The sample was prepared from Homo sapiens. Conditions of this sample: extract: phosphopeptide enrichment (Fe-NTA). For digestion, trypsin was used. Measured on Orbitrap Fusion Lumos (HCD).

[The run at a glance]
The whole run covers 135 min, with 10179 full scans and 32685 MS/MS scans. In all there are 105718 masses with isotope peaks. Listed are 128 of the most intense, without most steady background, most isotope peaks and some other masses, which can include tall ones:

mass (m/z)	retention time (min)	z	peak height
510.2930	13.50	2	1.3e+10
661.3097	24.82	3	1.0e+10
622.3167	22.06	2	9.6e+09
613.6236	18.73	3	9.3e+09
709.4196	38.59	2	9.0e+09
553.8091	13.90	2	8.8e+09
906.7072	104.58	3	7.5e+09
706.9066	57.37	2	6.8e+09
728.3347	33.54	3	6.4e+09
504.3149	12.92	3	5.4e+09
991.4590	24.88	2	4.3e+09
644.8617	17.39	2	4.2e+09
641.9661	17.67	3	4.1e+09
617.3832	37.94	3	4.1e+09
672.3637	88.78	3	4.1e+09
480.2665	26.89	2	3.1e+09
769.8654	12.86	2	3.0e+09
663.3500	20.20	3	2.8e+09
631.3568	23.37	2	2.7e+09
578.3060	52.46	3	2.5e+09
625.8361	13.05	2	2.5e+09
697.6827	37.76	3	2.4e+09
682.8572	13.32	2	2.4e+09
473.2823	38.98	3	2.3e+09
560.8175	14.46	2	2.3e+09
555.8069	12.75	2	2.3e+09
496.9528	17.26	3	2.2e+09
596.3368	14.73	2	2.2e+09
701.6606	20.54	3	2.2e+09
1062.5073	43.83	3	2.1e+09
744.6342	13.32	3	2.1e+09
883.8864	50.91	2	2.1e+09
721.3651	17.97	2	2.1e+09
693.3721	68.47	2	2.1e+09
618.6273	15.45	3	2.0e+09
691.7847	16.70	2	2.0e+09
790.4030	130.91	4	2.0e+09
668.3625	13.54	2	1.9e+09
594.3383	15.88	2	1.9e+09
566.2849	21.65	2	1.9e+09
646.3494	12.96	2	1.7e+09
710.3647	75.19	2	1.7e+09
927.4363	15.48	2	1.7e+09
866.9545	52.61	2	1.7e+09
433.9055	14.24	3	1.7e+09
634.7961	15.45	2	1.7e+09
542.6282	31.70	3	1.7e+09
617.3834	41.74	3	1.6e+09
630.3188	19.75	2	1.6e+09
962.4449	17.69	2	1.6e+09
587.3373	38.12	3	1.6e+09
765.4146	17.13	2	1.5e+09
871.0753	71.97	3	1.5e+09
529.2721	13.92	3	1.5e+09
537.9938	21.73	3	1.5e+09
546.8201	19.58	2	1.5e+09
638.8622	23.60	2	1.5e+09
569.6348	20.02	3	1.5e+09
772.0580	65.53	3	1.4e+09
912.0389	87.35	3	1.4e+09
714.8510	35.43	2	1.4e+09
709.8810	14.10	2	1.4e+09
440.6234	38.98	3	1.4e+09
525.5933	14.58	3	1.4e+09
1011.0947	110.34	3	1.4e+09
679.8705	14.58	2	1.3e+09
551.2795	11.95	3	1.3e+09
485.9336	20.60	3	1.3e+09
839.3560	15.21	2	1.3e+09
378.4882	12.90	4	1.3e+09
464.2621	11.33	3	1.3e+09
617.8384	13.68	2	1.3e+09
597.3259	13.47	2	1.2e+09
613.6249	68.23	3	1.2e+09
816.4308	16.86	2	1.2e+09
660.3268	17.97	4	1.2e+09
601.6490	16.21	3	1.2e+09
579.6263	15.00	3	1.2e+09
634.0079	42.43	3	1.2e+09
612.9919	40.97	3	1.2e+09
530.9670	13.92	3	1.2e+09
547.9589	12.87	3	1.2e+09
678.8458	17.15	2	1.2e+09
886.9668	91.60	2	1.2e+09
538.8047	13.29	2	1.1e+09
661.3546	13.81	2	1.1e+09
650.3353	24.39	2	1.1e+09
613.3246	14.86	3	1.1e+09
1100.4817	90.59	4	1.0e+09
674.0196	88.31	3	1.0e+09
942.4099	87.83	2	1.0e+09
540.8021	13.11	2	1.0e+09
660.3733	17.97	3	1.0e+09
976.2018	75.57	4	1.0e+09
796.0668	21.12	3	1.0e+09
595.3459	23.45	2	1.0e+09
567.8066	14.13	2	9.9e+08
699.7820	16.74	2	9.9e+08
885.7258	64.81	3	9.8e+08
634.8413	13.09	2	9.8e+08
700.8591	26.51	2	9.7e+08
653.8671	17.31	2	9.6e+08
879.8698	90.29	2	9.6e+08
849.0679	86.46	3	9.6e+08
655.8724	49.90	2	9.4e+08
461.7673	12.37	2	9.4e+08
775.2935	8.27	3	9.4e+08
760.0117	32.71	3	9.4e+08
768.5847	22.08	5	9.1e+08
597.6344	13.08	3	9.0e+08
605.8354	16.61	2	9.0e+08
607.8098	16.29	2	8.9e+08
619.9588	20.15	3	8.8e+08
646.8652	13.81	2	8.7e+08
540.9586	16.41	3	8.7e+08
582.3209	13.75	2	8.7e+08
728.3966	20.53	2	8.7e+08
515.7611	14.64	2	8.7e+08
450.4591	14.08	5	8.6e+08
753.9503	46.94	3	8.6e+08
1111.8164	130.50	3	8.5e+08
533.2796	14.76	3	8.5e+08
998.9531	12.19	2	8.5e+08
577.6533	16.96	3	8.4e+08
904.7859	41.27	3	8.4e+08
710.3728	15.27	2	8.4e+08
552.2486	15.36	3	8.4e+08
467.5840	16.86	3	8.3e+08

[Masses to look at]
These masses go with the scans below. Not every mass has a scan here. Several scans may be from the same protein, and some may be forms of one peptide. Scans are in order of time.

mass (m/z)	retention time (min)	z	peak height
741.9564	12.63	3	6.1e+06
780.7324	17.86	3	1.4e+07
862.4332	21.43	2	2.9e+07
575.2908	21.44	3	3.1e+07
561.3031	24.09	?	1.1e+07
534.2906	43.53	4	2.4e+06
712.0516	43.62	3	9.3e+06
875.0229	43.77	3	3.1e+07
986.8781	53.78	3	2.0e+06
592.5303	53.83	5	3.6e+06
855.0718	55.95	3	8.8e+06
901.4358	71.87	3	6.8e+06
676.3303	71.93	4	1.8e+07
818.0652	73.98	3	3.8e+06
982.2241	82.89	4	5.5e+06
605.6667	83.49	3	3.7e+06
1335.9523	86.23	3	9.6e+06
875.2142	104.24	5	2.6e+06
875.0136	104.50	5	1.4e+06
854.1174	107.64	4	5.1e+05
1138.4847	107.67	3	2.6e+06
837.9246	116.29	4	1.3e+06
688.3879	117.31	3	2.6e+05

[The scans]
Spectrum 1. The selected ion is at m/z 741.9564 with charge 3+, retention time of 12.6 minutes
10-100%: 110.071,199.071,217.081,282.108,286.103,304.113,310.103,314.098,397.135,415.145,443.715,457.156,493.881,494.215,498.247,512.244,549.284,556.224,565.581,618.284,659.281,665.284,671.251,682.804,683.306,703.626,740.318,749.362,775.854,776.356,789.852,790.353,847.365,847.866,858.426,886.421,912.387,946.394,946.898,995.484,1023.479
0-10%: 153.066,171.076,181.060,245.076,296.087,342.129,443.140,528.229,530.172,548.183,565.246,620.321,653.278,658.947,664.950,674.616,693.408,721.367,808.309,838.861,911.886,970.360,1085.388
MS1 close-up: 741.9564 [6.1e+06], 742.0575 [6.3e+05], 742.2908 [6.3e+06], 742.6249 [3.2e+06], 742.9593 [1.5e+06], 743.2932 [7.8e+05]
Assigned peaks: 549.284 b2 +(+304.21)-ED; 620.321 b3 +A; 749.362 b4 +E; 886.421 b5 +H; 443.715 b5++; 1023.479 b6 +H; 512.244 b6++; 618.284 b8++ +PD; 682.804 b9++ +E; 740.318 b10++ +D; 789.852 b11++ +V; 847.365 b12++ +D; 911.886 b13++ +E; 217.081 y2-H2O; 304.113 y3-H3PO4; 548.183 y5-H3PO4; 946.394 b14-H3PO4++; 721.367 a4; 858.426 a5; 995.484 a6; 245.076 int(DE); 342.129 int(PDE); 457.156 int(PDED); 556.224 int(PDEDV); 671.251 int(PDEDVD); 110.071 immonium H; 683.306 b9++ M+1; 790.353 b11++ M+1; 847.866 b12++ M+1; 912.387 b13++ M+1
Leading candidate: (+304.21)-EDAEHHPDEDVDES(+79.97)ES
Confidence in the match: moderate
Close rivals: (+304.21)-EDAEHHPDEDVDESES(+79.97), very weak
Source protein: Crooked neck-like protein 1 (CRNKL1, Q9BZJ0)

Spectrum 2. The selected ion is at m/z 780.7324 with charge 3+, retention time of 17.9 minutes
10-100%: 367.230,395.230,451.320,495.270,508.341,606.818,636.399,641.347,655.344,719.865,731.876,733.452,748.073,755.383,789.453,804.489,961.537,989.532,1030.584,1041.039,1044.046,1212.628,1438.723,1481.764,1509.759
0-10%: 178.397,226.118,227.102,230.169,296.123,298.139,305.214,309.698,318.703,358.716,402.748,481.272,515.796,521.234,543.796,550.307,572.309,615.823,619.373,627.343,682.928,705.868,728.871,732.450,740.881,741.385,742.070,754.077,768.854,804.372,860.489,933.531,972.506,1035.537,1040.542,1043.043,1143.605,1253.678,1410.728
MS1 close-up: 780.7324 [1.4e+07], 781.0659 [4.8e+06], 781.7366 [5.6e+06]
Assigned peaks: 451.320 y1 +K(+304.21); 508.341 y2 +G; 636.399 y3 +Q; 318.703 y3++; 733.452 y4 +P; 367.230 y4++; 804.489 y5 +A; 402.748 y5++; 933.531 y6 +E; 1030.584 y7 +P; 515.796 y7++; 789.453 b4; 395.230 b4++; 860.489 b5 +A; 989.532 b6 +E; 495.270 b6++; 543.796 b7++ +P; 1143.605 b8 +G; 572.309 b8++; 768.854 b11++ +S(+79.97)PE; 804.372 b12++ +A; 619.373 y3-NH3; 358.716 y4-NH3++; 550.307 y8-H3PO4++; 1253.678 y10-H3PO4; 627.343 y10-H3PO4++; 972.506 b6-NH3; 1212.628 b9-H3PO4; 606.818 b9-H3PO4++; 655.344 b10-H3PO4++; 1438.723 b11-H3PO4; 719.865 b11-H3PO4++; 1509.759 b12-H3PO4; 755.383 b12-H3PO4++; 961.537 a6; 748.073 parent-H3PO4+++; 226.118 int(PQ); 227.102 int(EP); 298.139 int(AEP); 305.214 tag ion
Leading candidate: (+304.21)-RVNDAEPGS(+79.97)PEAPQGK(+304.21)
Confidence in the match: very strong
Close rivals: -
Source protein: ATP-dependent RNA helicase DDX51 (DDX51, Q8N8A6)

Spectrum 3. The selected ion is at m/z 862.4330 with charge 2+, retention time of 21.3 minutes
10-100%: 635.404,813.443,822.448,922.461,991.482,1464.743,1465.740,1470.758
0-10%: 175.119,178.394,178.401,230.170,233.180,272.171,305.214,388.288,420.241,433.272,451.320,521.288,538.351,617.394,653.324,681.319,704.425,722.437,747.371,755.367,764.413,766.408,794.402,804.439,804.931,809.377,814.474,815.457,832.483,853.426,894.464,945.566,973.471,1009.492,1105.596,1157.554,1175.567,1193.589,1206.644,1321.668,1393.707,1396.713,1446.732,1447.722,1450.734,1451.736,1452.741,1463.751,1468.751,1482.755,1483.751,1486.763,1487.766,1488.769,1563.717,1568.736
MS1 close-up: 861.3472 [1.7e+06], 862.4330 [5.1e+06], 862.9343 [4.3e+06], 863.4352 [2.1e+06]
Assigned peaks: 451.320 y1 +K(+304.21); 538.351 y2 +S; 635.404 y3 +P; 420.241 b1 +(+304.21)-D; 521.288 b2 +T; 681.319 b3 +C(+57.02); 794.402 b4 +I; 922.461 b5 +Q; 617.394 y3-H2O; 704.425 y4-H3PO4; 832.483 y5-H3PO4; 945.566 y6-H3PO4; 1105.596 y7-H3PO4; 1206.644 y8-H3PO4; 991.482 b6-H3PO4; 1175.567 b8-H3PO4; 653.324 a3; 766.408 a4; 894.464 a5; 813.443 parent-H3PO4++; 853.426 parent-H2O++; 305.214 tag ion
Leading candidate: (+304.21)-DTC(+57.02)IQS(+79.97)PSK(+304.21)
Confidence in the match: very strong
Close rivals: -
Source protein: Centromere protein C (CENPC, Q03188)

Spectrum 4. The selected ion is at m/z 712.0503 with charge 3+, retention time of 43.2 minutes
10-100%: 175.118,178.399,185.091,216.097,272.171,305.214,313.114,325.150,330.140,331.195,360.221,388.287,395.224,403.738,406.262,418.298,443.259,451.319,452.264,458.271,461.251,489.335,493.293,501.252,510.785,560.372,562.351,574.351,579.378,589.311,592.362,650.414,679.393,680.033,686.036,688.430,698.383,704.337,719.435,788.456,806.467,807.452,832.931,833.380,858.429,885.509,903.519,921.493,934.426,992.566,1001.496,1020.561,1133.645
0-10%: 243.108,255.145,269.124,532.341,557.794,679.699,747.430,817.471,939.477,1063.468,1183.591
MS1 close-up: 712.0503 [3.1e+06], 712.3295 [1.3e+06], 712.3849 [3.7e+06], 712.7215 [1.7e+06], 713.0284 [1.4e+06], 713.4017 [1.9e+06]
Assigned peaks: 451.319 y1 +K(+304.21); 579.378 y2 +Q; 650.414 y3 +A; 1001.496 y6 +PSS(+79.97); 501.252 y6++; 557.794 y7++ +I; 406.262 b1 +(+304.21)-T; 493.293 b2 +S; 592.362 b3 +V; 679.393 b4 +S; 807.452 b5 +Q; 921.493 b6 +N; 1020.561 b7 +V; 1133.645 b8 +I; 562.351 y2-NH3; 719.435 y4-H3PO4; 360.221 y4-H3PO4++; 806.467 y5-H3PO4; 403.738 y5-H3PO4++; 903.519 y6-H3PO4; 452.264 y6-H3PO4++; 574.351 b3-H2O; 992.566 a7; 185.091 int(PS); 216.097 int(SQ); 243.108 int(QN); 330.140 int(SQN); 305.214 tag ion
Leading candidate: (+304.21)-TSVSQNVIPSS(+79.97)AQK(+304.21)
Confidence in the match: strong
Close rivals: -
Source protein: Centromere protein C (CENPC, Q03188)

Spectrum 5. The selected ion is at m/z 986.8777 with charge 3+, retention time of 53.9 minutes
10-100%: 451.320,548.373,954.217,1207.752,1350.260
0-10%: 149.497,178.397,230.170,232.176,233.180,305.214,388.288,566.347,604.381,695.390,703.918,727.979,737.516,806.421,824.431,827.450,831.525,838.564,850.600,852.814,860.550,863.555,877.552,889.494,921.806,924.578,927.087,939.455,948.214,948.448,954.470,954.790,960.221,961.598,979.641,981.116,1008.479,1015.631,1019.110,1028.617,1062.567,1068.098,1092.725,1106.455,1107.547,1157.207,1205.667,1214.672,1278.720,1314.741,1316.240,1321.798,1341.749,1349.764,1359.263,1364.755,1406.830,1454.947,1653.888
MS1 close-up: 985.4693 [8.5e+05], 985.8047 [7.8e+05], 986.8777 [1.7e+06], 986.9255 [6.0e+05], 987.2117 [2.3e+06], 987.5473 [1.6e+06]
Assigned peaks: 451.320 y1 +K(+304.21); 566.347 y2 +D; 695.390 y3 +E; 824.431 y4 +E; 939.455 y5 +D; 1106.455 y6 +S(+79.97); 737.516 b1 +(+304.21)-K(+304.21); 850.600 b2 +I; 979.641 b3 +E; 1092.725 b4 +I; 1207.752 b5 +D; 604.381 b5++; 1321.798 b6 +N; 877.552 b7++ +K(+304.21); 927.087 b8++ +V; 1068.098 b10++ +S(+79.97)D; 806.421 y4-H2O; 1008.479 y6-H3PO4; 1107.547 y7-H3PO4; 1653.888 y9-H3PO4; 827.450 y9-H3PO4++; 1062.567 y13-H3PO4++; 961.598 b9-H3PO4++; 1019.110 b10-H3PO4++; 1205.667 b13-H3PO4++; 954.217 parent-H3PO4+++; 305.214 tag ion
Leading candidate: (+304.21)-K(+304.21)IEIDNK(+304.21)VS(+79.97)DEEDK(+304.21)
Confidence in the match: very strong
Close rivals: -
Source protein: Centromere protein C (CENPC, Q03188)

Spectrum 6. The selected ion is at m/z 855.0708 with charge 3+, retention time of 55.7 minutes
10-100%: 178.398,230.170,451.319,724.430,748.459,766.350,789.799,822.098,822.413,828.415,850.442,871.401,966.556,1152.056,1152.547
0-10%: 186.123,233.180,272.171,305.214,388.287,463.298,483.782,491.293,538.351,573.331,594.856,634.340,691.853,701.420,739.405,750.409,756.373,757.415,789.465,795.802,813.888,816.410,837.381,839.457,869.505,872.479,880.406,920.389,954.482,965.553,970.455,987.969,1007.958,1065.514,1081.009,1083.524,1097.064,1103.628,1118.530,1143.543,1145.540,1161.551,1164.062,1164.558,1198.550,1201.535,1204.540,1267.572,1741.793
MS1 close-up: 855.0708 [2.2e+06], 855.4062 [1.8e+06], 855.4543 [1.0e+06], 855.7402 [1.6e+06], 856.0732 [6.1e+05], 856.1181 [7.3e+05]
Assigned peaks: 451.319 y1 +K(+304.21); 538.351 y2 +S; 724.430 y3 +W; 839.457 y4 +D; 954.482 y5 +D; 1083.524 y6 +E; 1198.550 y7 +D; 491.293 b1 +(+304.21)-W; 766.350 b3 +C(+57.02)D; 920.389 b9++; 1065.514 y6-H2O; 1267.572 y8-H3PO4; 850.442 y9-H3PO4++; 987.969 y11-H3PO4++; 634.340 b5-H3PO4++; 691.853 b6-H3PO4++; 756.373 b7-H3PO4++; 813.888 b8-H3PO4++; 1741.793 b9-H3PO4; 871.401 b9-H3PO4++; 1007.958 b11-H3PO4++; 463.298 a1; 822.413 parent-H3PO4+++; 305.214 tag ion
Leading candidate: (+304.21)-WC(+57.02)DK(+304.21)S(+79.97)DEDDWSK(+304.21)
Confidence in the match: very strong
Close rivals: -
Source protein: ATP-dependent RNA helicase DDX3X (DDX3X, O00571)

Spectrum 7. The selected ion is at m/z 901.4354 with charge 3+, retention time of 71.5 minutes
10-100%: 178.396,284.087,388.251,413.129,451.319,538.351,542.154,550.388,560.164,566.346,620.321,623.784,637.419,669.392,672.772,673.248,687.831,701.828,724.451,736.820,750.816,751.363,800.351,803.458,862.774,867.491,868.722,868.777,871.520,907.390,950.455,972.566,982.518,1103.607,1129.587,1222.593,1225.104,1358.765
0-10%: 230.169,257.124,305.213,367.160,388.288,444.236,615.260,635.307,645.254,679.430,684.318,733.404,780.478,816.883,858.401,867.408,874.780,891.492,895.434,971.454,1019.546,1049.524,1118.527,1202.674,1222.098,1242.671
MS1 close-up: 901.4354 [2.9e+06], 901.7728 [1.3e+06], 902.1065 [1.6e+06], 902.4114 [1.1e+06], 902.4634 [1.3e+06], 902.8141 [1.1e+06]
Assigned peaks: 451.319 y1 +K(+304.21); 550.388 y2 +V; 637.419 y3 +S; 724.451 y4 +S; 871.520 y5 +F; 972.566 y6 +T; 1103.607 y7 +M; 1202.674 y8 +V; 1358.765 y10 +GV; 615.260 b8++; 672.772 b9++ +D; 750.816 b11++ +GV; 800.351 b12++ +V; 444.236 b6-H3PO4++; 623.784 b9-H3PO4++; 701.828 b11-H3PO4++; 751.363 b12-H3PO4++; 816.883 b13-H3PO4++; 867.408 b14-H3PO4++; 907.390 b14-H2O++; 868.777 parent-H3PO4+++; 895.434 parent-H2O+++; 305.213 tag ion
Leading candidate: (+304.21)-AGDRNS(+79.97)EDDGVVMTFSSVK(+304.21)
Confidence in the match: very strong
Close rivals: -
Source protein: Protein AATF (AATF, Q9NY61)

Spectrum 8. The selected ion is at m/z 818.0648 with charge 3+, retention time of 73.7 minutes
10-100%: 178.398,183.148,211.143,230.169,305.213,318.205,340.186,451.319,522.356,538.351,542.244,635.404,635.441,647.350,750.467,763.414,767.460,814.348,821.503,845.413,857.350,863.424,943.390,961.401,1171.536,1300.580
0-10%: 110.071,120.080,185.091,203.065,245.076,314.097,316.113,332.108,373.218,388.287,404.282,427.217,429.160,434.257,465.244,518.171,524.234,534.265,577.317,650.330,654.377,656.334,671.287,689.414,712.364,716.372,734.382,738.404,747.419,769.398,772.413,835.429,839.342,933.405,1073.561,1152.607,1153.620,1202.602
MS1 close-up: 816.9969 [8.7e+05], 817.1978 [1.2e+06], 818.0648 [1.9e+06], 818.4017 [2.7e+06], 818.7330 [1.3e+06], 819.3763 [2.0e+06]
Assigned peaks: 451.319 y1 +K(+304.21); 522.356 y2 +A; 635.441 y3 +L; 750.467 y4 +D; 821.503 y5 +A; 1152.607 y8 +SDE; 465.244 b1 +(+304.21)-C(+57.02); 961.401 b5; 1171.536 b7 +PL; 1300.580 b8 +E; 534.265 b2-H3PO4; 647.350 b3-H3PO4; 734.382 b4-H3PO4; 814.348 b4-H2O; 863.424 b5-H3PO4; 943.390 b5-H2O; 1073.561 b7-H3PO4; 1202.602 b8-H3PO4; 933.405 a5; 183.148 int(PL-CO); 203.065 int(SD); 211.143 int(PL); 245.076 int(DE); 314.097 int(ESD-H2O); 316.113 int(DEA); 332.108 int(ESD); 340.186 int(EPL); 427.217 int(LSEP); 542.244 int(PLESD); 671.287 int(PLESDE); 305.213 tag ion
Leading candidate: (+304.21)-C(+57.02)S(+79.97)LSEPLESDEADLAK(+304.21)
Confidence in the match: very strong
Close rivals: -
Source protein: Centromere protein C (CENPC, Q03188)

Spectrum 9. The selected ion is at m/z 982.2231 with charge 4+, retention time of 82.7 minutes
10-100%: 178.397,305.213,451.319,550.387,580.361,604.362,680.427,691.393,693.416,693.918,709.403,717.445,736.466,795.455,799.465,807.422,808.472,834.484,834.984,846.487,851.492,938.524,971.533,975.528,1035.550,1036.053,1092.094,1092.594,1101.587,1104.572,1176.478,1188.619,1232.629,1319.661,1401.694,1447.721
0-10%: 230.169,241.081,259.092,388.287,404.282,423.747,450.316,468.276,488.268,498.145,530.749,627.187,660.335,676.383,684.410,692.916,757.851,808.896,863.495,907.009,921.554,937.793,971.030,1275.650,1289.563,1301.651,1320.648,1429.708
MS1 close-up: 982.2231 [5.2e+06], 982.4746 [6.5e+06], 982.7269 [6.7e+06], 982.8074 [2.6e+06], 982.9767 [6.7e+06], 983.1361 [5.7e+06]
Assigned peaks: 451.319 y1 +K(+304.21); 580.361 y2 +E; 709.403 y3 +E; 808.472 y4 +V; 921.554 y5 +L; 468.276 b1 +(+304.21)-Y; 680.427 b3 +LV; 795.455 b4 +D; 693.416 b7++ +GTK(+304.21); 834.484 b10++ +PNA; 971.030 b13++ +GSE; 1035.550 b14++ +E; 1092.094 b15++ +I; 691.393 y3-H2O; 684.410 b7-H2O++; 305.213 tag ion; 693.918 b7++ M+1; 834.984 b10++ M+1; 971.533 b13++ M+1; 1092.594 b15++ M+1
Leading candidate: (+304.21)-YLVDGTK(+304.21)PNAGSEEIS(+79.97)S(+79.97)EDDELVEEK(+304.21)
Confidence in the match: very strong
Close rivals: -
Source protein: Protein AATF (AATF, Q9NY61)

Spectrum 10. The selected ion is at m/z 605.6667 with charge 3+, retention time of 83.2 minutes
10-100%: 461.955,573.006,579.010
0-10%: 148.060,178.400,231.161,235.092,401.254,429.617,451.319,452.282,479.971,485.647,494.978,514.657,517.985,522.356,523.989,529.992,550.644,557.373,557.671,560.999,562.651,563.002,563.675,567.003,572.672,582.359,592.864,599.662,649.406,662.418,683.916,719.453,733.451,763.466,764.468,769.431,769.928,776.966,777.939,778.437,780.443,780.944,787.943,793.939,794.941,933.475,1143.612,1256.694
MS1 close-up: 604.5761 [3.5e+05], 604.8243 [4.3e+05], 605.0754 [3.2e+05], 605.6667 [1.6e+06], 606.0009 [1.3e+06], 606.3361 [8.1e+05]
Assigned peaks: 148.060 y1 +E; 235.092 y2 +S; 231.161 b1++ +(+304.21)-R; 933.475 y8-H3PO4; 1143.612 y10-H3PO4; 1256.694 y11-H3PO4; 557.373 b2-NH3; 592.864 b7-NH3++; 649.406 b8-NH3++; 573.006 parent-H3PO4+++; 599.662 parent-H2O+++
Leading candidate: (+304.21)-RLPIFNRIS(+79.97)VSE
Confidence in the match: moderate
Close rivals: (+304.21)-RLPIFNRISVS(+79.97)E, very weak
Source protein: mRNA decay activator protein ZFP36 (ZFP36, P26651)

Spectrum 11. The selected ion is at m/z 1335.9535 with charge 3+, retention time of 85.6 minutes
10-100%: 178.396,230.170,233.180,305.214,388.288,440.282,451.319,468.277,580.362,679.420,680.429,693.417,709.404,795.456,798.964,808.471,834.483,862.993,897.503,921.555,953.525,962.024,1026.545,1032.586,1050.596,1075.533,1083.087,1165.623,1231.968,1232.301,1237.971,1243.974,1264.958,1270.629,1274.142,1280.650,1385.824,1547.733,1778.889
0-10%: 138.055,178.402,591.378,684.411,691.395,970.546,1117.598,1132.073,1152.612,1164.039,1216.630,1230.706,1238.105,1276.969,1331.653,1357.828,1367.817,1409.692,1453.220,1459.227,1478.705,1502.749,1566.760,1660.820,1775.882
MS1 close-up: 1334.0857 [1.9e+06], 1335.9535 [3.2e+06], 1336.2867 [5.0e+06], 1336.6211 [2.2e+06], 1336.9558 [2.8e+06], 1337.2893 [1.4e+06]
Relative to scan 9, this peptide measures about 79.98 Da heavier. Shared peaks include that scan's b4, b7++, b10++, y1, y2, y3, y4 and y5. Moved by the same mass, divided by the ion's charge: that scan's b14++ to 1075.533, b15++ to 1132.073.
Assigned peaks: 451.319 y1 +K(+304.21); 580.362 y2 +E; 709.404 y3 +E; 808.471 y4 +V; 921.555 y5 +L; 1050.596 y6 +E; 1165.623 y7 +D; 1280.650 y8 +D; 1409.692 y9 +E; 468.277 b1 +(+304.21)-Y; 680.429 b3 +LV; 795.456 b4 +D; 953.525 b6 +GT; 1385.824 b7 +K(+304.21); 693.417 b7++; 798.964 b9++ +PN; 834.483 b10++ +A; 862.993 b11++ +G; 1075.533 b14++ +S(+79.97)EE; 1132.073 b15++ +I; 691.395 y3-H2O; 1032.586 y6-H2O; 1478.705 y10-H3PO4; 1367.817 b7-H2O; 684.411 b7-H2O++; 897.503 b12-H3PO4++; 962.024 b13-H3PO4++; 1026.545 b14-H3PO4++; 1083.087 b15-H3PO4++; 440.282 a1; 1357.828 a7; 591.378 int(GTK(+304.21)); 305.214 tag ion
Leading candidate: (+304.21)-YLVDGTK(+304.21)PNAGS(+79.97)EEIS(+79.97)S(+79.97)EDDELVEEK(+304.21)
Confidence in the match: very strong
Close rivals: -
Source protein: Protein AATF (AATF, Q9NY61)

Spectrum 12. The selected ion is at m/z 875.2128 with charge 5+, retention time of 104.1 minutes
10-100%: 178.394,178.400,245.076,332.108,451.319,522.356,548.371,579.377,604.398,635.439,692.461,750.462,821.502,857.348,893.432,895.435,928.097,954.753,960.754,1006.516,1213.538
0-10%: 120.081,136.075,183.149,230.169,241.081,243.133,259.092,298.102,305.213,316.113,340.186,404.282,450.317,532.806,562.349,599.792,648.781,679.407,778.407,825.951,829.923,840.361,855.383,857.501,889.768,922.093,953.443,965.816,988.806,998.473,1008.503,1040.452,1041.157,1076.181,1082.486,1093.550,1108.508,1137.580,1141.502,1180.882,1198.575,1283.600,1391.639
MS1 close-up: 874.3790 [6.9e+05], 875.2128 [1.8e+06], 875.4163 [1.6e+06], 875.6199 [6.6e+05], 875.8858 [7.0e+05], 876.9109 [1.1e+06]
Assigned peaks: 451.319 y1 +K(+304.21); 522.356 y2 +A; 635.439 y3 +L; 750.462 y4 +D; 821.502 y5 +A; 679.407 b3 +(+304.21)-FLN; 1137.580 b9; 829.923 b14++; 960.754 b23+++; 1006.516 b7-NH3; 1283.600 b21-H3PO4++; 1391.639 b23-H3PO4++; 298.102 int(DEA-H2O); 316.113 int(DEA); 332.108 int(ESD); 340.186 int(EPL); 120.081 immonium F; 305.213 tag ion
Leading candidate: (+304.21)-FLNAEGSGGIVGHDEIS(+79.97)RC(+57.02)S(+79.97)LSEPLESDEADLAK(+304.21) picked at isotope +1
Confidence in the match: weak
Close rivals: (+304.21)-FLNAEGSGGIVGHDEIS(+79.97)RC(+57.02)SLS(+79.97)EPLESDEADLAK(+304.21) picked at isotope +1, very weak; (+304.21)-FLNAEGSGGIVGHDEISRC(+57.02)S(+79.97)LS(+79.97)EPLESDEADLAK(+304.21) picked at isotope +1, very weak
Source protein: Centromere protein C (CENPC, Q03188), if the peptide is right

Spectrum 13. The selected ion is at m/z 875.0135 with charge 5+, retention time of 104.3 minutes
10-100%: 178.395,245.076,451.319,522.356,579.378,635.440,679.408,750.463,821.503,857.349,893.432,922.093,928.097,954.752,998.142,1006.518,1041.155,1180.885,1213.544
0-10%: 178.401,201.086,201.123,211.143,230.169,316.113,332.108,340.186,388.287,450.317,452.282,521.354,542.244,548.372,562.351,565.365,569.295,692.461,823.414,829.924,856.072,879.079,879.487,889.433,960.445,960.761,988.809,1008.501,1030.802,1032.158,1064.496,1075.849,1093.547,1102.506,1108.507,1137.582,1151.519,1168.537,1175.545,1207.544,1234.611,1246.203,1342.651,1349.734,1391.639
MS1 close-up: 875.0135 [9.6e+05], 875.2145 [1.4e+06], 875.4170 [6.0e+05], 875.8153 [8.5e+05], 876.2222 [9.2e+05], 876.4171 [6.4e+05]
Assigned peaks: 451.319 y1 +K(+304.21); 522.356 y2 +A; 635.440 y3 +L; 750.463 y4 +D; 821.503 y5 +A; 452.282 b1 +(+304.21)-F; 565.365 b2 +L; 679.408 b3 +N; 879.487 b5 +AE; 1137.582 b9; 1349.734 b11 +IV; 829.924 b14++ +GHD; 960.761 b23+++; 1030.802 b25+++ +PL; 1246.203 b31+++; 1006.518 b7-NH3; 1391.639 b23-H3PO4++; 201.086 int(AE); 201.123 int(LS); 211.143 int(PL); 245.076 int(DE); 316.113 int(DEA); 332.108 int(ESD); 340.186 int(EPL); 542.244 int(PLESD)
Leading candidate: (+304.21)-FLNAEGSGGIVGHDEIS(+79.97)RC(+57.02)S(+79.97)LSEPLESDEADLAK(+304.21)
Confidence in the match: very weak
Close rivals: (+304.21)-FLNAEGSGGIVGHDEIS(+79.97)RC(+57.02)SLS(+79.97)EPLESDEADLAK(+304.21), very weak; (+304.21)-FLNAEGSGGIVGHDEISRC(+57.02)S(+79.97)LS(+79.97)EPLESDEADLAK(+304.21), very weak; (+304.21)-FLNAEGSGGIVGHDEISRC(+57.02)SLS(+79.97)EPLES(+79.97)DEADLAK(+304.21), very weak
Source protein: Centromere protein C (CENPC, Q03188), if the peptide is right

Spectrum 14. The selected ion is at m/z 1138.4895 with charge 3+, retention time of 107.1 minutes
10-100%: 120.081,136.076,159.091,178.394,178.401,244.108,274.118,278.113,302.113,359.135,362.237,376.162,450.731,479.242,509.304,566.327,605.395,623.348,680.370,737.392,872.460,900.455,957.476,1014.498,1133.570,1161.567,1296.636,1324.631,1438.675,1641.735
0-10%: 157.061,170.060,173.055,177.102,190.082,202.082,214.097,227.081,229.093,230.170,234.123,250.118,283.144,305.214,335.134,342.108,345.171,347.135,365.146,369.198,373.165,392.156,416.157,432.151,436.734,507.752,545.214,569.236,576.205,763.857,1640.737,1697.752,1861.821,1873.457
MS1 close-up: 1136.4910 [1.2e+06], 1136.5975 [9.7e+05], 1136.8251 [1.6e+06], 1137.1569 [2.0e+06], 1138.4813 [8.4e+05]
Assigned peaks: 190.082 y2 +GN; 376.162 y3 +W; 362.237 b1 +(+304.21)-G; 509.304 b2 +F; 566.327 b3 +G; 623.348 b4 +G; 680.370 b5 +G; 737.392 b6 +G; 900.455 b7 +Y; 957.476 b8 +G; 1014.498 b9 +G; 1161.567 b10 +F; 1324.631 b11 +Y; 1438.675 b12 +N; 1640.737 b14 +SD; 1697.752 b15 +G; 173.055 y2-NH3; 359.135 y3-NH3; 545.214 y4-NH3; 872.460 a7; 1133.570 a10; 1296.636 a11; 202.082 int(NS); 229.093 int(GGN); 244.108 int(WG); 250.118 int(YN-CO); 274.118 int(DW-CO); 278.113 int(YN); 302.113 int(DW); 335.134 int(GNY); 345.171 int(WW-CO); 347.135 int(YNS-H2O); 365.146 int(YNS); 373.165 int(WW); 392.156 int(NYN); 120.081 immonium F; 136.076 immonium Y; 159.091 immonium W; 305.214 tag ion; 1641.735 b14 M+1
Leading candidate: (+304.21)-GFGGGGYGGFYNSDGYGGNYNSQGVDWWGN
Confidence in the match: very strong
Close rivals: -
Source protein: ATP-dependent RNA helicase DDX3X (DDX3X, O00571) (or a close relative)

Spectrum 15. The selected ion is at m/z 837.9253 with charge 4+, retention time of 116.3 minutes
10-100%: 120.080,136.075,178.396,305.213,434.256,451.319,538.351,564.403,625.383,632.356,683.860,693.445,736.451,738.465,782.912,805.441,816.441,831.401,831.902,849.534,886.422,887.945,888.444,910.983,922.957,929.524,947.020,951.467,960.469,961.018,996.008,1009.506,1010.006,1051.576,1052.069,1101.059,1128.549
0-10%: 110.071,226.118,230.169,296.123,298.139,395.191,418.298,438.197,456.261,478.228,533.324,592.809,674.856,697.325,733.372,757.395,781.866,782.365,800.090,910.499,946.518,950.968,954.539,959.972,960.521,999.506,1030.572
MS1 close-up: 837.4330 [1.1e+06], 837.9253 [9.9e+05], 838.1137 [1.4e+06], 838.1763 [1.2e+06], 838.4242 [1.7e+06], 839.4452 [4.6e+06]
Assigned peaks: 451.319 y1 +K(+304.21); 538.351 y2 +S; 625.383 y3 +S; 738.465 y4 +I; 954.539 y6 +DT; 418.298 b1 +(+304.21)-I; 533.324 b2 +D; 781.866 b11++; 831.401 b12++ +V; 887.945 b13++ +I; 959.972 b15++ +SG; 1009.506 b16++ +V; 910.983 b15-H3PO4++; 950.968 b15-H2O++; 960.521 b16-H3PO4++; 120.080 immonium F; 136.075 immonium Y; 305.213 tag ion; 782.365 b11++ M+1; 831.902 b12++ M+1; 888.444 b13++ M+1; 951.467 b15-H2O++ M+1; 960.469 b15++ M+1; 1010.006 b16++ M+1
Leading candidate: (+304.21)-IDYQGRPS(+79.97)GGFVISGVLS(+79.97)PDTISSK(+304.21)
Confidence in the match: weak
Close rivals: (+304.21)-IDY(+79.97)QGRPSGGFVISGVLS(+79.97)PDTISSK(+304.21), weak
Source protein: Centromere protein C (CENPC, Q03188)

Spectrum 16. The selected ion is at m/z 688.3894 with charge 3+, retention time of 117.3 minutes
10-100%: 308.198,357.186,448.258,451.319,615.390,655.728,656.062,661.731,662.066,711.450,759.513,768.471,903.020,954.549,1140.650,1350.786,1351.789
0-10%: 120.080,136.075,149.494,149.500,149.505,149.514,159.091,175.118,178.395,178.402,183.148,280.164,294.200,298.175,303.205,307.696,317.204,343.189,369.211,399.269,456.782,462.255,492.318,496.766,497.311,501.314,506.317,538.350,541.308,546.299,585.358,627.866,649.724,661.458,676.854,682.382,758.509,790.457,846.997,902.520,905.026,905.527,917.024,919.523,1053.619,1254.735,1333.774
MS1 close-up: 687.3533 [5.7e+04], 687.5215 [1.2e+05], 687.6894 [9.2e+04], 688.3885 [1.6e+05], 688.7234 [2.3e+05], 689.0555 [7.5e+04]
Assigned peaks: 175.118 y1 +R; 501.314 y5; 711.450 y7 +PL; 768.471 y8 +G; 954.549 y9 +W; 1053.619 y10 +V; 1140.650 y11 +S; 1350.786 y13 +PI; 357.186 b3++ +(+304.21)-RAT(+79.97); 462.255 b5++ +PI; 676.854 b9++; 615.390 b3-H3PO4; 308.198 b3-H3PO4++; 456.782 b6-H3PO4++; 496.766 b6-H2O++; 506.317 b7-H3PO4++; 546.299 b7-H2O++; 1254.735 b9-H3PO4; 627.866 b9-H3PO4++; 1351.789 b10-H3PO4; 655.728 parent-H3PO4+++; 682.382 parent-H2O+++; 280.164 int(PIS-H2O); 298.175 int(PIS); 159.091 immonium W
Leading candidate: (+304.21)-RAT(+79.97)PISVWGPLGGLVR
Confidence in the match: very strong
Close rivals: -
Source protein: mRNA decay activator protein ZFP36 (ZFP36, P26651)

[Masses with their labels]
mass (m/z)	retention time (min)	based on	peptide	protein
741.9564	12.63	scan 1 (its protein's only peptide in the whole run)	(+304.21)-EDAEHHPDEDVDES(+79.97)ES (site uncertain)	CRNKL1 (rests on one peptide)
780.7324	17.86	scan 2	(+304.21)-RVNDAEPGS(+79.97)PEAPQGK(+304.21)	DDX51
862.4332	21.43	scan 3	(+304.21)-DTC(+57.02)IQS(+79.97)PSK(+304.21)	CENPC
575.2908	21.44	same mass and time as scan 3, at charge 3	(+304.21)-DTC(+57.02)IQS(+79.97)PSK(+304.21)	CENPC
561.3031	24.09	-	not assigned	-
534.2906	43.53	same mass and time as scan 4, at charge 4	(+304.21)-TSVSQNVIPSS(+79.97)AQK(+304.21)	CENPC
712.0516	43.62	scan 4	(+304.21)-TSVSQNVIPSS(+79.97)AQK(+304.21)	CENPC
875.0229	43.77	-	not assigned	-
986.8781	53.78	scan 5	(+304.21)-K(+304.21)IEIDNK(+304.21)VS(+79.97)DEEDK(+304.21)	CENPC
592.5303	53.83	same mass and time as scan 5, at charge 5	(+304.21)-K(+304.21)IEIDNK(+304.21)VS(+79.97)DEEDK(+304.21)	CENPC
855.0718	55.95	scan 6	(+304.21)-WC(+57.02)DK(+304.21)S(+79.97)DEDDWSK(+304.21)	DDX3X
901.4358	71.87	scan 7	(+304.21)-AGDRNS(+79.97)EDDGVVMTFSSVK(+304.21)	AATF
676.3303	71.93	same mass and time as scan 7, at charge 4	(+304.21)-AGDRNS(+79.97)EDDGVVMTFSSVK(+304.21)	AATF
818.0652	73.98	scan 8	(+304.21)-C(+57.02)S(+79.97)LSEPLESDEADLAK(+304.21)	CENPC
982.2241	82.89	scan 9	(+304.21)-YLVDGTK(+304.21)PNAGSEEIS(+79.97)S(+79.97)EDDELVEEK(+304.21)	AATF
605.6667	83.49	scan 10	(+304.21)-RLPIFNRIS(+79.97)VSE (site uncertain)	ZFP36
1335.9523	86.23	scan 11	(+304.21)-YLVDGTK(+304.21)PNAGS(+79.97)EEIS(+79.97)S(+79.97)EDDELVEEK(+304.21)	AATF
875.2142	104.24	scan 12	(+304.21)-FLNAEGSGGIVGHDEIS(+79.97)RC(+57.02)S(+79.97)LSEPLESDEADLAK(+304.21) picked at isotope +1 (uncertain)	CENPC, if the peptide is right
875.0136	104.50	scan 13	(+304.21)-FLNAEGSGGIVGHDEIS(+79.97)RC(+57.02)S(+79.97)LSEPLESDEADLAK(+304.21) (only a guess)	CENPC, if the peptide is right
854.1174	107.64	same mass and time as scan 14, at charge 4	(+304.21)-GFGGGGYGGFYNSDGYGGNYNSQGVDWWGN	DDX3X (or a close relative)
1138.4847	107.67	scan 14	(+304.21)-GFGGGGYGGFYNSDGYGGNYNSQGVDWWGN	DDX3X (or a close relative)
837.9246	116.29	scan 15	(+304.21)-IDYQGRPS(+79.97)GGFVISGVLS(+79.97)PDTISSK(+304.21) (site uncertain)	CENPC
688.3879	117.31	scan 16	(+304.21)-RAT(+79.97)PISVWGPLGGLVR	ZFP36

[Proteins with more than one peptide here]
- Scans 3, 4, 5, 8 and 15: 5 peptides of Centromere protein C (CENPC, Q03188). These scans cover residues 68-76, 167-180, 217-230, 612-627 and 756-780 of its 943 residues. Scans 12 and 13 may belong here too.
- Scans 6 and 14: 2 peptides of ATP-dependent RNA helicase DDX3X (DDX3X, O00571). These scans cover residues 127-138 and 633-662 of its 662 residues. 1 of the peptides could also come from a close relative.
- Scans 7, 9 and 11: 2 peptides of Protein AATF (AATF, Q9NY61). These scans cover residues 198-216 and 305-330 of its 560 residues.
- Scans 10 and 16: 2 peptides of mRNA decay activator protein ZFP36 (ZFP36, P26651). These scans cover residues 255-270 and 315-326 of its 326 residues.